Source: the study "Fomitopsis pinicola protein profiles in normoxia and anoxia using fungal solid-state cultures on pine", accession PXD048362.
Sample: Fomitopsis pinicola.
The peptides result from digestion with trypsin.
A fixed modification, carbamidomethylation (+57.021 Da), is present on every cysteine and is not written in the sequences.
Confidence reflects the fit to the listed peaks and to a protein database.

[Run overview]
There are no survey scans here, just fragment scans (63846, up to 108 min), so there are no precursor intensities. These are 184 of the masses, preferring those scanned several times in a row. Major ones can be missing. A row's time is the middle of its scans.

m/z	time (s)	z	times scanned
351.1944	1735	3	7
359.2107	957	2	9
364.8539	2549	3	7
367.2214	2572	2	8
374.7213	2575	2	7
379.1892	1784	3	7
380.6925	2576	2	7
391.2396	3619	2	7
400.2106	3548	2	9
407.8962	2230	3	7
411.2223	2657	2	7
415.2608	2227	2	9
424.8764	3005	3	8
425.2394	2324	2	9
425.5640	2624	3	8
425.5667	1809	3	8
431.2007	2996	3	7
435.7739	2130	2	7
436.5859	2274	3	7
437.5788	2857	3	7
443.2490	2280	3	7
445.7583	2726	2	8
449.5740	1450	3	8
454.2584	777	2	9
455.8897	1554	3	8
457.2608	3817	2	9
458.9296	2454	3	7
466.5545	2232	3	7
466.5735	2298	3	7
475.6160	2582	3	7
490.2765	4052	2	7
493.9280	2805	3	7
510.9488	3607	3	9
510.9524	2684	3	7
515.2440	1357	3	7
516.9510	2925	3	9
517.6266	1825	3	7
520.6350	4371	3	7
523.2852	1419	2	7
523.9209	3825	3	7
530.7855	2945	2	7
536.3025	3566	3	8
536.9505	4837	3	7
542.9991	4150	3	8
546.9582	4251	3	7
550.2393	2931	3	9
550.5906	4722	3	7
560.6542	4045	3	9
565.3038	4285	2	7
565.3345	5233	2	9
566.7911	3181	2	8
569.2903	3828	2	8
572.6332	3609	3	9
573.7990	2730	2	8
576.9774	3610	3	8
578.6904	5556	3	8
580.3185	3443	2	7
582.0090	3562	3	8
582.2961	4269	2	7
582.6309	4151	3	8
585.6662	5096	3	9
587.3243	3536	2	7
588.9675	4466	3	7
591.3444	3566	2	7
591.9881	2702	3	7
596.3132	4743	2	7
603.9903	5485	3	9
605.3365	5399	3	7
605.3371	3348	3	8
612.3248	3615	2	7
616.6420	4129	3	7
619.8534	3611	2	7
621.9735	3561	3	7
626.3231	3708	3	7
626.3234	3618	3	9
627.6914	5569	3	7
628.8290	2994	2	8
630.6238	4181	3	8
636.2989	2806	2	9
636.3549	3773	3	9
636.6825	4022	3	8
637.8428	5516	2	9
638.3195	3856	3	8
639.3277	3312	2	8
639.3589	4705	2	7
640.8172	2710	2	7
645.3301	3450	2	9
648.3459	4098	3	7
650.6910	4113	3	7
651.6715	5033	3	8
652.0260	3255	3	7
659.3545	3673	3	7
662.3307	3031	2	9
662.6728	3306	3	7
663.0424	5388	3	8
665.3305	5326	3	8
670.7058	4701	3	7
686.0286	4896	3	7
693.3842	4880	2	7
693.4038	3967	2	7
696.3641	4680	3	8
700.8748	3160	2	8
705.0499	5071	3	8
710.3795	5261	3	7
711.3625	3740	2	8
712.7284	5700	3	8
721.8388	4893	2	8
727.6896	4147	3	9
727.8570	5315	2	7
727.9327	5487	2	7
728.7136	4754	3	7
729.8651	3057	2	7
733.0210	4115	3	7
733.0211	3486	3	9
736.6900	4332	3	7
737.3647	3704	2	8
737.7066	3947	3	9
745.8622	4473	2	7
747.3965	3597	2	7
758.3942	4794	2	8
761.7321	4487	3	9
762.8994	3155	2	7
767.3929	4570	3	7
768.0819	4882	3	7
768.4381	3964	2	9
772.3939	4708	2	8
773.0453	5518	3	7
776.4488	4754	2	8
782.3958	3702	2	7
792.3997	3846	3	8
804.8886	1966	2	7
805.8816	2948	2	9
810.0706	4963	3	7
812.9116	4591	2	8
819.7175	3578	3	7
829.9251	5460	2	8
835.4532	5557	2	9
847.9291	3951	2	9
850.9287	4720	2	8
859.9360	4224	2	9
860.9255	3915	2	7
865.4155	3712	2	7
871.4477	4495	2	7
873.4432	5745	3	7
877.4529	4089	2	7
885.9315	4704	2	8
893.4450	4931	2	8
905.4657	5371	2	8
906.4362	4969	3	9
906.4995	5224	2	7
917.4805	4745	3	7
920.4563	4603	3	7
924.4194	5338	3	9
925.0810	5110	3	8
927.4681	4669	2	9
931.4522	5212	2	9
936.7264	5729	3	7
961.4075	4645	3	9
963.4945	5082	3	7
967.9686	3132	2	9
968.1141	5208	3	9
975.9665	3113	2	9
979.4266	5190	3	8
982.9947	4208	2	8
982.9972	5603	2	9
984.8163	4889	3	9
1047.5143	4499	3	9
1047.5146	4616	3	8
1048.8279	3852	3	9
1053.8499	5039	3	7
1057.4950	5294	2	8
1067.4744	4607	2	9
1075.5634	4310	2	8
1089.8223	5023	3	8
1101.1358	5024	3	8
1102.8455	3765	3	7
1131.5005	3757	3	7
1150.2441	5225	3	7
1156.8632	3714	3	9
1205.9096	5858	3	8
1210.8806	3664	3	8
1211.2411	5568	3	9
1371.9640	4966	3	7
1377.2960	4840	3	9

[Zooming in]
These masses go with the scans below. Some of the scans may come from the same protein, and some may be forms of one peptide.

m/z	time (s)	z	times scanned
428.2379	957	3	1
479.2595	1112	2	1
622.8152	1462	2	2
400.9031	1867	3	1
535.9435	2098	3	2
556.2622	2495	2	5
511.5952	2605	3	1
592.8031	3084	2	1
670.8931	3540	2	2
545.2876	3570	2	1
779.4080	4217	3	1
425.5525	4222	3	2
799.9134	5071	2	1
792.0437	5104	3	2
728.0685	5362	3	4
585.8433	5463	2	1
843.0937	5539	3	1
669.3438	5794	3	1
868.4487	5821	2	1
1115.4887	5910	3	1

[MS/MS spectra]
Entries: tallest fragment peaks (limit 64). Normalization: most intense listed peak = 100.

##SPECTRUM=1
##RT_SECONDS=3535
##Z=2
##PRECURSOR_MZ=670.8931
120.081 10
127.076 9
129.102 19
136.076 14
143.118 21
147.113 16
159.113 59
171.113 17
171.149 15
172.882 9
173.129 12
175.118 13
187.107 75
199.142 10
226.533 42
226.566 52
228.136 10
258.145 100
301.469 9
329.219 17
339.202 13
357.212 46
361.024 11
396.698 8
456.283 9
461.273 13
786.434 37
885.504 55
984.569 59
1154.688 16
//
Likeliest peptide: SVAVVVDPIQSVK (prob. 99%)
From: MPN domain-containing protein (FOMPIDRAFT_1115224, S8FR46, Fomitopsis schrenkii)
Fragment annotation:
- y1-H2O, 129.102
- VA-CO internal, 143.118
- y1, 147.113
- a2, 159.113
- VA internal, 171.113
- VV-CO internal, 171.149
- b2, 187.107
- VV internal, 199.142
- b3, 258.145
- a4, 329.219
- b4-H2O, 339.202
- b4, 357.212
- b5, 456.283
- y4, 461.273
- y7, 786.434
- y8, 885.504
- y9, 984.569
- y11, 1154.688

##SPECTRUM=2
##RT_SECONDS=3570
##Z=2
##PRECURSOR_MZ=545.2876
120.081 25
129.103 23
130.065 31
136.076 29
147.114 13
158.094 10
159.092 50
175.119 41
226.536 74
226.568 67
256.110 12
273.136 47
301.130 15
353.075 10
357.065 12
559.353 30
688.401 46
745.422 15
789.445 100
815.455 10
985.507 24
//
Likeliest peptide: NWTEGLTLR (prob. 99%)
From: MPN domain-containing protein (FOMPIDRAFT_1115224, S8FR46, Fomitopsis schrenkii)
Fragment annotation:
- y1-NH3, 158.094
- immonium W, 159.092
- y1, 175.119
- a2, 273.136
- b2, 301.130
- y5, 559.353
- y6, 688.401
- y7, 789.445

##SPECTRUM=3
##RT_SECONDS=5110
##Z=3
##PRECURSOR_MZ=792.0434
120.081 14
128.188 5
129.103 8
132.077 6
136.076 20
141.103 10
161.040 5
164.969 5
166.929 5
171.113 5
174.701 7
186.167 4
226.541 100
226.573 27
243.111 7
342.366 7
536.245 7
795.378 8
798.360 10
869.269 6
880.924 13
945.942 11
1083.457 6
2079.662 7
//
Likeliest peptide: LGNQAMGISSNFDKIFDMTER (prob. 90%)
From: Proteasome subunit beta (FOMPIDRAFT_158383, S8EP43, Fomitopsis schrenkii)
Fragment annotation:
- immonium F, 120.081
- b2, 171.113
- y4, 536.245
- y13^2, 795.378
- y6, 798.360
- y16^2, 945.942

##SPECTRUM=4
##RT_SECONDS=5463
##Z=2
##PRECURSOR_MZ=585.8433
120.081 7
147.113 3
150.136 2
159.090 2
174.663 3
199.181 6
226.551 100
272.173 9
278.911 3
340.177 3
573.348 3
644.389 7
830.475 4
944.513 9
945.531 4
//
Likeliest peptide: LLNWAIVWR (prob. 99%)
From: Uncharacterized protein (DAEQUDRAFT_743914, A0A165SLQ8, Daedalea quercina)
Fragment annotation:
- immonium W, 159.090
- a2, 199.181
- y4, 573.348
- y5, 644.389
- y6, 830.475
- y7, 944.513

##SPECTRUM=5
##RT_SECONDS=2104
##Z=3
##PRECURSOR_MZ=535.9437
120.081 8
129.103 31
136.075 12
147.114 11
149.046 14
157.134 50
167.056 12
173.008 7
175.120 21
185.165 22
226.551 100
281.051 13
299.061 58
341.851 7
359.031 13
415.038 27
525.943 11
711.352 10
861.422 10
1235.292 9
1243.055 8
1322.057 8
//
Likeliest peptide: unknown

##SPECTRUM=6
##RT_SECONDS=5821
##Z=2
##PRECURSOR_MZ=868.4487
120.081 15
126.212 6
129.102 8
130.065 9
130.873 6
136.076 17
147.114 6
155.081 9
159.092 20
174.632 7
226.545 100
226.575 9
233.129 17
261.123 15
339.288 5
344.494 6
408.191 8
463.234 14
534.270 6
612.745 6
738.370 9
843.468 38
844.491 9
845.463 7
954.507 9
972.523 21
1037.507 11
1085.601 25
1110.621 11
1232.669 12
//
Likeliest peptide: WGPYFIEPVLAGMQK (prob. 99%)
From: Proteasome subunit beta (FOMPIDRAFT_158383, S8EP43, Fomitopsis schrenkii)
Fragment annotation:
- immonium F, 120.081
- y1-H2O, 129.102
- immonium Y, 136.076
- y1, 147.114
- GP internal, 155.081
- immonium W, 159.092
- PY-CO internal, 233.129
- PY internal, 261.123
- PYF internal, 408.191
- y4, 463.234
- y5, 534.270
- y8, 843.468
- y9-H2O, 954.507
- y9, 972.523
- y10, 1085.601
- y11, 1232.669

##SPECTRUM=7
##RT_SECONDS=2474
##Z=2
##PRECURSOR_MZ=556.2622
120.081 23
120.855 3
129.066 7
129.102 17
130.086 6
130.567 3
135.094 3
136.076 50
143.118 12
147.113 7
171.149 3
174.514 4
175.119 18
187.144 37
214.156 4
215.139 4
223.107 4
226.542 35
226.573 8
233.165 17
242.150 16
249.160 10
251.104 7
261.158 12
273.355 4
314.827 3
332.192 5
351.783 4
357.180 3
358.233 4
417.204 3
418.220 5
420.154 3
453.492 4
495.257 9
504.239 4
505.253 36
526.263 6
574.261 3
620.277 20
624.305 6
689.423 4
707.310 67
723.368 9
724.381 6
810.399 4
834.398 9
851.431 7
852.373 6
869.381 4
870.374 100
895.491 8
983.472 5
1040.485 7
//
Likeliest peptide: AGIYSDSGWR (prob. 99%)
From: Alpha-galactosidase (FOMPIDRAFT_53872, S8FVU1, Fomitopsis schrenkii)
Fragment annotation:
- b2, 129.066
- immonium Y, 136.076
- y1, 175.119
- a3, 214.156
- YS-CO internal, 223.107
- b3, 242.150
- YS internal, 251.104
- y3, 418.220
- y4, 505.253
- y5, 620.277
- y6, 707.310
- y7-H2O, 852.373
- y7, 870.374
- y9, 1040.485
Likely interfering peptide: IFQVEYANK (2+), giving y1 147.113, b2 261.158, y3 332.192, y4 495.257, y6 723.368, b7 851.431

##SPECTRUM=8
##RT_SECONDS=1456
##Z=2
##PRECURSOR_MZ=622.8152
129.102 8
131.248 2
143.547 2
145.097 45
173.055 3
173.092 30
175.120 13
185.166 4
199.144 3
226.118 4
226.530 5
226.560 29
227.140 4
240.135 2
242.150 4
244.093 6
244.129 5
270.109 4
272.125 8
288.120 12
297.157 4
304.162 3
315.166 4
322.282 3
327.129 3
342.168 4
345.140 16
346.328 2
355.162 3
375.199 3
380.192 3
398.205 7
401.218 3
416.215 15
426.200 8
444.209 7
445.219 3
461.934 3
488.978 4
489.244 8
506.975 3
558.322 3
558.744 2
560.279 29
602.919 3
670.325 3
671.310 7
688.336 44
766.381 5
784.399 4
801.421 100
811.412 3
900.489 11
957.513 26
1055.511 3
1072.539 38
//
Likeliest peptide: TADGVLQANAER (prob. 99%)
From: Alpha-galactosidase (FOMPIDRAFT_53872, S8FVU1, Fomitopsis schrenkii)
Fragment annotation:
- a2, 145.097
- DG internal, 173.055
- b2, 173.092
- y1, 175.120
- LQ internal, 242.150
- ADG internal, 244.093
- b3-H2O, 270.109
- DGV internal, 272.125
- b3, 288.120
- y2, 304.162
- b4-H2O, 327.129
- b4, 345.140
- y3, 375.199
- y7^2, 401.218
- a5, 416.215
- b5-H2O, 426.200
- b5, 444.209
- y4, 489.244
- y5, 560.279
- y6-H2O, 670.325
- y6-NH3, 671.310
- y6, 688.336
- y7-NH3, 784.399
- y7, 801.421
- y8, 900.489
- y9, 957.513
- y10-NH3, 1055.511
- y10, 1072.539

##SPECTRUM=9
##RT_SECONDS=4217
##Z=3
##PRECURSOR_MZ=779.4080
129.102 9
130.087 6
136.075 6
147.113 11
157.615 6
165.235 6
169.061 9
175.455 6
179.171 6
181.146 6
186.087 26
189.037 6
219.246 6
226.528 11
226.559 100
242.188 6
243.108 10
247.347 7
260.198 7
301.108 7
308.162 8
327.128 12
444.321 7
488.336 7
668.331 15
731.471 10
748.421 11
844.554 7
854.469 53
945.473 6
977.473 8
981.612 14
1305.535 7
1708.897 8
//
Likeliest peptide: GQGEASVPDNGETIHISSLALLK (prob. 90%)
From: MPN domain-containing protein (FOMPIDRAFT_1115224, S8FR46, Fomitopsis schrenkii)
Fragment annotation:
- y1-H2O, 129.102
- y1-NH3, 130.087
- y1, 147.113
- b2-NH3, 169.061
- b2, 186.087
- y2-H2O, 242.188
- b3, 243.108
- y2, 260.198
- y4, 444.321
- y7, 731.471
- y14^2, 748.421
- y8, 844.554
- y16^2, 854.469
- y9, 981.612

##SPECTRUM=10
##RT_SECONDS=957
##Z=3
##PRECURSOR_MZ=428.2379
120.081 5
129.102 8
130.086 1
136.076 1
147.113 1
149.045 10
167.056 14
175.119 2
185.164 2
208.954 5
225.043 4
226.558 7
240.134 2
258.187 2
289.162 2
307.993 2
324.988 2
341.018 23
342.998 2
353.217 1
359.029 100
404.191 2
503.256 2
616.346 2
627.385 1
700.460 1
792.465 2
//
Likeliest peptide: not identified

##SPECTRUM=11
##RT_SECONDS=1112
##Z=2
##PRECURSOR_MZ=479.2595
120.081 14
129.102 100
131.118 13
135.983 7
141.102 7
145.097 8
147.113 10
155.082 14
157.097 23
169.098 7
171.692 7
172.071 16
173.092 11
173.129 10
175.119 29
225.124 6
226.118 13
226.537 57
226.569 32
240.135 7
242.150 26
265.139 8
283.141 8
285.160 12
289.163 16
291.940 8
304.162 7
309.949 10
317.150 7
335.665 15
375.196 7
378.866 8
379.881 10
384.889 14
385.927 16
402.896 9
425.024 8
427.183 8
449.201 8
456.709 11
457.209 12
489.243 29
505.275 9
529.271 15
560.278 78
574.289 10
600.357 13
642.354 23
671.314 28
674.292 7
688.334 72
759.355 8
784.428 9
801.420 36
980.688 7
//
Compared with scan 8, the neutral mass is about 287.11 Da lighter. Recurring here: that scan's y1, y2, y3, y4, y5, y6 and y7. Shifted by that mass: that scan's b5 to 157.097 (b2 here).
Likeliest peptide: GVLQANAER (prob. 99%)
From: Alpha-galactosidase (FOMPIDRAFT_53872, S8FVU1, Fomitopsis schrenkii)
Fragment annotation:
- a2, 129.102
- b2, 157.097
- y1, 175.119
- LQ internal, 242.150
- y2, 304.162
- y6-H2O^2, 335.665
- y3, 375.196
- y4, 489.243
- y5, 560.278
- y6-NH3, 671.314
- y6, 688.334
- y7, 801.420

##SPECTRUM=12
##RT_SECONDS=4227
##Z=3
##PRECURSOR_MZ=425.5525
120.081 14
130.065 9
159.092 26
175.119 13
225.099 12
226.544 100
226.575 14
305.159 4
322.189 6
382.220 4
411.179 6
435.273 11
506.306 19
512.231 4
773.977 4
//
Likeliest peptide: SHWTAWALFR (prob. 99%)
From: Alpha-galactosidase (FOMPIDRAFT_53872, S8FVU1, Fomitopsis schrenkii)
Fragment annotation:
- immonium F, 120.081
- immonium W, 159.092
- y1, 175.119
- b2, 225.099
- y2-NH3, 305.159
- y2, 322.189
- y6^2, 382.220
- b3, 411.179
- y3, 435.273
- y4, 506.306
- b4, 512.231

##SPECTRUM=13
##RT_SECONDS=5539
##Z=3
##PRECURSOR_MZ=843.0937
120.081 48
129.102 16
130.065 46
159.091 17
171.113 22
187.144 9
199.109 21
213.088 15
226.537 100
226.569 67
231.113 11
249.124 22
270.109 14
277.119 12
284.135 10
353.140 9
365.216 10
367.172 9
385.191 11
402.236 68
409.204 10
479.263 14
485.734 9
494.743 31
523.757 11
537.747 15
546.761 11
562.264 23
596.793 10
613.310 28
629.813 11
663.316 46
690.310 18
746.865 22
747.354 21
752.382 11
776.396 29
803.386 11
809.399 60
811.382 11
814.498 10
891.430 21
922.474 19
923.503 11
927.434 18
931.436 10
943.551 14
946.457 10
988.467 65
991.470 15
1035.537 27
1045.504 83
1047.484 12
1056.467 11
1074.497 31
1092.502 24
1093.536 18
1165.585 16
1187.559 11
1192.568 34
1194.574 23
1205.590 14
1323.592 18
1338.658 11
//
Likeliest peptide: TPSGDFRPFIASTDLIGCINFAK (prob. 90%)
From: Proteasome subunit beta (FOMPIDRAFT_158383, S8EP43, Fomitopsis schrenkii)
Fragment annotation:
- immonium F, 120.081
- y1-H2O, 129.102
- a2, 171.113
- b2, 199.109
- y3, 365.216
- y4, 479.263
- b12-H2O^2, 629.813
- b14^2, 746.865
- y6, 752.382
- b15^2, 803.386
- y7, 809.399
- y8, 922.474
- b9-NH3, 988.467
- y18^2, 1035.537
- y12, 1338.658
Likely interfering peptide: EFSDKTPWTIMFGPDLTCPGTK (3+), giving b2 277.119, y4 402.236, y5 562.264, y6 663.316, y7 776.396, b9 1092.502, y11 1192.568

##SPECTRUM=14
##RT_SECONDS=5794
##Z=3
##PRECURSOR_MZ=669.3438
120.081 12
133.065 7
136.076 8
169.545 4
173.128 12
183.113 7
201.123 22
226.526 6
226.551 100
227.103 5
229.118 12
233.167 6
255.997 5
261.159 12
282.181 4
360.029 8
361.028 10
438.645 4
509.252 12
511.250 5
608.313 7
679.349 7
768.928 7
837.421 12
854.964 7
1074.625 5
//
Likeliest peptide: LFVPPNMADAISAAVYNGR (prob. 90%)
From: Uncharacterized protein (DAEQUDRAFT_743914, A0A165SLQ8, Daedalea quercina)
Fragment annotation:
- immonium F, 120.081
- immonium Y, 136.076
- a2, 233.167
- b2, 261.159
- y5, 608.313
- y6, 679.349
- y8, 837.421

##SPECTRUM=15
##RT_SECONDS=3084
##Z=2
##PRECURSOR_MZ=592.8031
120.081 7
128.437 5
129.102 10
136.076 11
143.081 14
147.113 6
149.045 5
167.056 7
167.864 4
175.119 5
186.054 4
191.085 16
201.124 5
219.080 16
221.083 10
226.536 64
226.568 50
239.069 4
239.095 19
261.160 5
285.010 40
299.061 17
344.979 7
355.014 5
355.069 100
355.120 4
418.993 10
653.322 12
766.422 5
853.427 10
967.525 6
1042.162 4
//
Likeliest peptide: SMLSLSAAYNK (prob. 99%)
From: MPN domain-containing protein (FOMPIDRAFT_1115224, S8FR46, Fomitopsis schrenkii)
Fragment annotation:
- y1-H2O, 129.102
- immonium Y, 136.076
- y1, 147.113
- a2, 191.085
- b2, 219.080
- y2, 261.160
- y6, 653.322
- y7, 766.422
- y8, 853.427

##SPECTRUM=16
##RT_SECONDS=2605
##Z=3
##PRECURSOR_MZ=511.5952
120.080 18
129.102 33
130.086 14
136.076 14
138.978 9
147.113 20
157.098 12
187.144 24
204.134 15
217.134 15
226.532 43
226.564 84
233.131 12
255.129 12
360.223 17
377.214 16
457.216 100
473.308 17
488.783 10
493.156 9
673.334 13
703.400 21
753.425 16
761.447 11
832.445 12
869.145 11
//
Likeliest peptide: DRGQPFETEIGVGK (prob. 99%)
From: peptidylprolyl isomerase (FOMPIDRAFT_1139187, S8EQ61, Fomitopsis schrenkii)
Fragment annotation:
- immonium F, 120.080
- y1-H2O, 129.102
- y1-NH3, 130.086
- y1, 147.113
- GV internal, 157.098
- y2, 204.134
- y4, 360.223
- b4, 457.216
- y5, 473.308
- y7, 703.400
- y8, 832.445

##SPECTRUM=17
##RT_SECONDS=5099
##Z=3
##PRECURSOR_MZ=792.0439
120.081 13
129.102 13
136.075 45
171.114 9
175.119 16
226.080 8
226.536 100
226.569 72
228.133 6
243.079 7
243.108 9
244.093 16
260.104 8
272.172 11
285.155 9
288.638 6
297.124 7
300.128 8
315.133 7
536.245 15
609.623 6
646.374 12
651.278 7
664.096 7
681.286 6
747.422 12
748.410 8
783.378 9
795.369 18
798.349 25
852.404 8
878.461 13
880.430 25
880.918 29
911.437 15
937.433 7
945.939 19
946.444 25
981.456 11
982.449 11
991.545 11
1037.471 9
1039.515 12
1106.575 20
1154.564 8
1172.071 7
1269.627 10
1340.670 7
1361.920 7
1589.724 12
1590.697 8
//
Same precursor as scan 3 and at about the same time. Shared peaks include scan 3's b2, y4, y6, y13^2 and y16^2.
Likeliest peptide: LGNQAMGISSNFDKIFDMTER (prob. 99%)
From: Proteasome subunit beta (FOMPIDRAFT_158383, S8EP43, Fomitopsis schrenkii)
Fragment annotation:
- immonium F, 120.081
- b2, 171.114
- y1, 175.119
- AMG internal, 260.104
- b3, 285.155
- GNQ internal, 300.128
- y4, 536.245
- y5, 651.278
- y13^2, 795.369
- y6, 798.349
- y15^2, 880.430
- y7, 911.437
- y16-NH3^2, 937.433
- y16^2, 945.939
- y16^2 M+1, 946.444
- y17^2, 981.456
- y8, 1039.515
- y9, 1154.564
- y13, 1589.724

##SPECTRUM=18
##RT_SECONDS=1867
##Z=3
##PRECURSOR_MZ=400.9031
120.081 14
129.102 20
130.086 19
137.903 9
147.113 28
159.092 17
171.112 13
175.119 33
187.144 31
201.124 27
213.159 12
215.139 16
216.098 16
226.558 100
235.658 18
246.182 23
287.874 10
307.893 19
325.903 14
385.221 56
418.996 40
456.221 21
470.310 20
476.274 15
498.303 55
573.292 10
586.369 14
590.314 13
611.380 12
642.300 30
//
Likeliest peptide: LRDLINTEVK (prob. 99%)
From: Uncharacterized protein (DAEQUDRAFT_743914, A0A165SLQ8, Daedalea quercina)
Fragment annotation:
- y1-H2O, 129.102
- y1-NH3, 130.086
- y1, 147.113
- y2, 246.182
- b3, 385.221
- a4, 470.310
- y4, 476.274
- b4, 498.303
- y5-NH3, 573.292
- y5, 590.314
- b5, 611.380

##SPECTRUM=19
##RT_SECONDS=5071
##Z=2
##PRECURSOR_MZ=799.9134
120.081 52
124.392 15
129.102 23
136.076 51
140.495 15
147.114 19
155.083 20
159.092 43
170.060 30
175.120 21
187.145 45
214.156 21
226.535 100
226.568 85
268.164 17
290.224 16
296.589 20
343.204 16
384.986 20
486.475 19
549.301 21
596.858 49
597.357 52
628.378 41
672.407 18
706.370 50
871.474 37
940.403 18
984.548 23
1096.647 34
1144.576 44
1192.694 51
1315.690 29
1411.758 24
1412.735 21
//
Likeliest peptide: no peptide assigned

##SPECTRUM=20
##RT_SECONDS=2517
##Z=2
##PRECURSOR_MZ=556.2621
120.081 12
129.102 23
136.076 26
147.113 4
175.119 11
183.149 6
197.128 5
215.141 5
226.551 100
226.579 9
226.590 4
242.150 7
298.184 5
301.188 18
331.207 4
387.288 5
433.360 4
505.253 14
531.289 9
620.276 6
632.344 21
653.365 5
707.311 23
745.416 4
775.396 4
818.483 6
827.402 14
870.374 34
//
The same precursor as scan 7. Recurring here: scan 7's b3, y1, y4, y5, y6 and y7.
Likeliest peptide: AGIYSDSGWR (prob. 99%)
From: Alpha-galactosidase (FOMPIDRAFT_53872, S8FVU1, Fomitopsis schrenkii)
Fragment annotation:
- immonium Y, 136.076
- y1, 175.119
- b3, 242.150
- y4, 505.253
- y5, 620.276
- y6, 707.311
- y7, 870.374
Likely interfering peptide: VQIHGEYPLTAEGVR (3+), giving y3 331.207, y5 531.289, y7 745.416, b7 827.402

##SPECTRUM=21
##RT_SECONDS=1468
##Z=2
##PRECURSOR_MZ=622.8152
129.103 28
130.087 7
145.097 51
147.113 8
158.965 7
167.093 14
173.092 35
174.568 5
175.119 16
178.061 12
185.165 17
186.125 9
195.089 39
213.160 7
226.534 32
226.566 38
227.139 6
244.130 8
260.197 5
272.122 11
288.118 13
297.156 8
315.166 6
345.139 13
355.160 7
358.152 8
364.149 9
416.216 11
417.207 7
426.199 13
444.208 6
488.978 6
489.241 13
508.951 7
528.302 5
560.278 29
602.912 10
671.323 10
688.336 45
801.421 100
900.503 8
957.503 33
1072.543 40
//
Same precursor as scan 8 and at about the same time. Recurring here: scan 8's b5, y1, y4, y5, y6, y7, y9 and y10.
Likeliest peptide: TADGVLQANAER (prob. 99%)
From: Alpha-galactosidase (FOMPIDRAFT_53872, S8FVU1, Fomitopsis schrenkii)
Fragment annotation:
- a2, 145.097
- b2, 173.092
- y1, 175.119
- VL-CO internal, 185.165
- VL internal, 213.160
- DGV internal, 272.122
- b3, 288.118
- b4, 345.139
- a5, 416.216
- b5-H2O, 426.199
- b5, 444.208
- y4, 489.241
- y5, 560.278
- y6, 688.336
- y7, 801.421
- y9, 957.503
- y10, 1072.543

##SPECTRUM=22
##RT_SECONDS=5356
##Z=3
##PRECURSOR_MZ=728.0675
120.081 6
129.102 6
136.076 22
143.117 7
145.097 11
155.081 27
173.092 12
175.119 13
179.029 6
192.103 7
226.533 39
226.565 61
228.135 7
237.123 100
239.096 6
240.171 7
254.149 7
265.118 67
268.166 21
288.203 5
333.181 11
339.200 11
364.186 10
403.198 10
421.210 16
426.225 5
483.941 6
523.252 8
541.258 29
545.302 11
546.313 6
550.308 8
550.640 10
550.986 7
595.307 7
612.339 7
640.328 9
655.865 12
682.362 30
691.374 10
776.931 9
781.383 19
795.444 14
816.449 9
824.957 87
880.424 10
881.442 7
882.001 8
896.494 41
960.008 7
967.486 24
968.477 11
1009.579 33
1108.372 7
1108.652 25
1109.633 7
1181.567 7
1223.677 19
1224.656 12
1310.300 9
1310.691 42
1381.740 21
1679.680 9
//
Likeliest peptide: TYVGLPGLASDVLTLHEQLR (prob. 99%)
From: Proteasome subunit beta (FOMPIDRAFT_158383, S8EP43, Fomitopsis schrenkii)
Fragment annotation:
- immonium Y, 136.076
- PG internal, 155.081
- y1, 175.119
- a2, 237.123
- b2, 265.118
- GLP internal, 268.166
- y2, 288.203
- PGLA internal, 339.200
- b3, 364.186
- b4-H2O, 403.198
- b4, 421.210
- PGLASD internal, 541.258
- y4, 545.302
- y9-NH3^2, 546.313
- y10^2, 612.339
- y11^2, 655.865
- y5, 682.362
- y12^2, 691.374
- y6, 795.444
- y15-NH3^2, 816.449
- y15^2, 824.957
- y7, 896.494
- y8, 1009.579
- y9, 1108.652
- y10, 1223.677
- y11, 1310.691
- y12, 1381.740

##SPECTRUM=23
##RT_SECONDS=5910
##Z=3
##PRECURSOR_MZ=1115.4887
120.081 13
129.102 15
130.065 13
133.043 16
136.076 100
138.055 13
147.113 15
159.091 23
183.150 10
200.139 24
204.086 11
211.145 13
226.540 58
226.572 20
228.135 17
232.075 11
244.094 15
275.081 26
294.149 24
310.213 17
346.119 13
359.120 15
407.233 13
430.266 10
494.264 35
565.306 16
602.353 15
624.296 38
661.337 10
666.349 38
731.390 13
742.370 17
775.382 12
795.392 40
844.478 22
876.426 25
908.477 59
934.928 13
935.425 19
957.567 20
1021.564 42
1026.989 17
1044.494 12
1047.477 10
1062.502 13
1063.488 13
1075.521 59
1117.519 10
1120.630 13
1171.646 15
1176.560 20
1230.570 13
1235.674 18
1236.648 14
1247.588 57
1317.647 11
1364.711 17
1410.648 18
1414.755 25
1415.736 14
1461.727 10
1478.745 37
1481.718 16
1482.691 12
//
Likeliest peptide: TCQDYPGSFQNEALDAETFQNWGFDYLK (prob. 60%)
From: Alpha-galactosidase (FOMPIDRAFT_53872, S8FVU1, Fomitopsis schrenkii), if the peptide is right
Fragment annotation:
- immonium F, 120.081
- y1-H2O, 129.102
- immonium C(cam), 133.043
- immonium Y, 136.076
- y1, 147.113
- immonium W, 159.091
- y6, 742.370
- y10, 1317.647

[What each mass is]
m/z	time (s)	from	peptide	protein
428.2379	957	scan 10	unlabelled	-
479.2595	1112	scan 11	GVLQANAER	Alpha-galactosidase (S8FVU1)
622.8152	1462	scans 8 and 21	TADGVLQANAER	Alpha-galactosidase (S8FVU1)
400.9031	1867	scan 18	LRDLINTEVK	Uncharacterized protein (A0A165SLQ8)
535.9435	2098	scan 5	unlabelled	-
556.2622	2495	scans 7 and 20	AGIYSDSGWR	Alpha-galactosidase (S8FVU1)
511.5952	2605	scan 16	DRGQPFETEIGVGK	peptidylprolyl isomerase (S8EQ61)
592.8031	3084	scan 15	SMLSLSAAYNK	MPN domain-containing protein (S8FR46)
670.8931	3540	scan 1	SVAVVVDPIQSVK	MPN domain-containing protein (S8FR46)
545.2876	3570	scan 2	NWTEGLTLR	MPN domain-containing protein (S8FR46)
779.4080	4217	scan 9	GQGEASVPDNGETIHISSLALLK	MPN domain-containing protein (S8FR46)
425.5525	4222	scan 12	SHWTAWALFR	Alpha-galactosidase (S8FVU1)
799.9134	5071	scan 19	unlabelled	-
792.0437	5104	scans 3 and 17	LGNQAMGISSNFDKIFDMTER	Proteasome subunit beta (S8EP43)
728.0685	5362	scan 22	TYVGLPGLASDVLTLHEQLR	Proteasome subunit beta (S8EP43)
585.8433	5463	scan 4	LLNWAIVWR	Uncharacterized protein (A0A165SLQ8)
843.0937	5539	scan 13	TPSGDFRPFIASTDLIGCINFAK	Proteasome subunit beta (S8EP43)
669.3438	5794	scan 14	LFVPPNMADAISAAVYNGR	Uncharacterized protein (A0A165SLQ8)
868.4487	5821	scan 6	WGPYFIEPVLAGMQK	Proteasome subunit beta (S8EP43)
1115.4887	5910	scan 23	TCQDYPGSFQNEALDAETFQNWGFDYLK (uncertain)	Alpha-galactosidase (S8FVU1), if the peptide is right

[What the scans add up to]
- Scans 1, 2, 9 and 15: 4 peptides of MPN domain-containing protein (FOMPIDRAFT_1115224, S8FR46, Fomitopsis schrenkii). These scans cover residues 9-31, 131-143, 215-223 and 238-248 of its 299 residues.
- Scans 3, 6, 13, 17 and 22: 4 peptides of Proteasome subunit beta (FOMPIDRAFT_158383, S8EP43, Fomitopsis schrenkii). These scans cover residues 28-68 and 100-137 of its 208 residues.
- Scans 4, 14 and 18: 3 peptides of Uncharacterized protein (DAEQUDRAFT_743914, A0A165SLQ8, Daedalea quercina). These scans cover residues 192-200, 249-267 and 397-406 of its 430 residues.
- Scans 7, 8, 11, 12, 20 and 21: 4 peptides of Alpha-galactosidase (FOMPIDRAFT_53872, S8FVU1, Fomitopsis schrenkii). These scans cover residues 81-92, 111-120 and 262-271 of its 438 residues. Scan 23 may belong here too.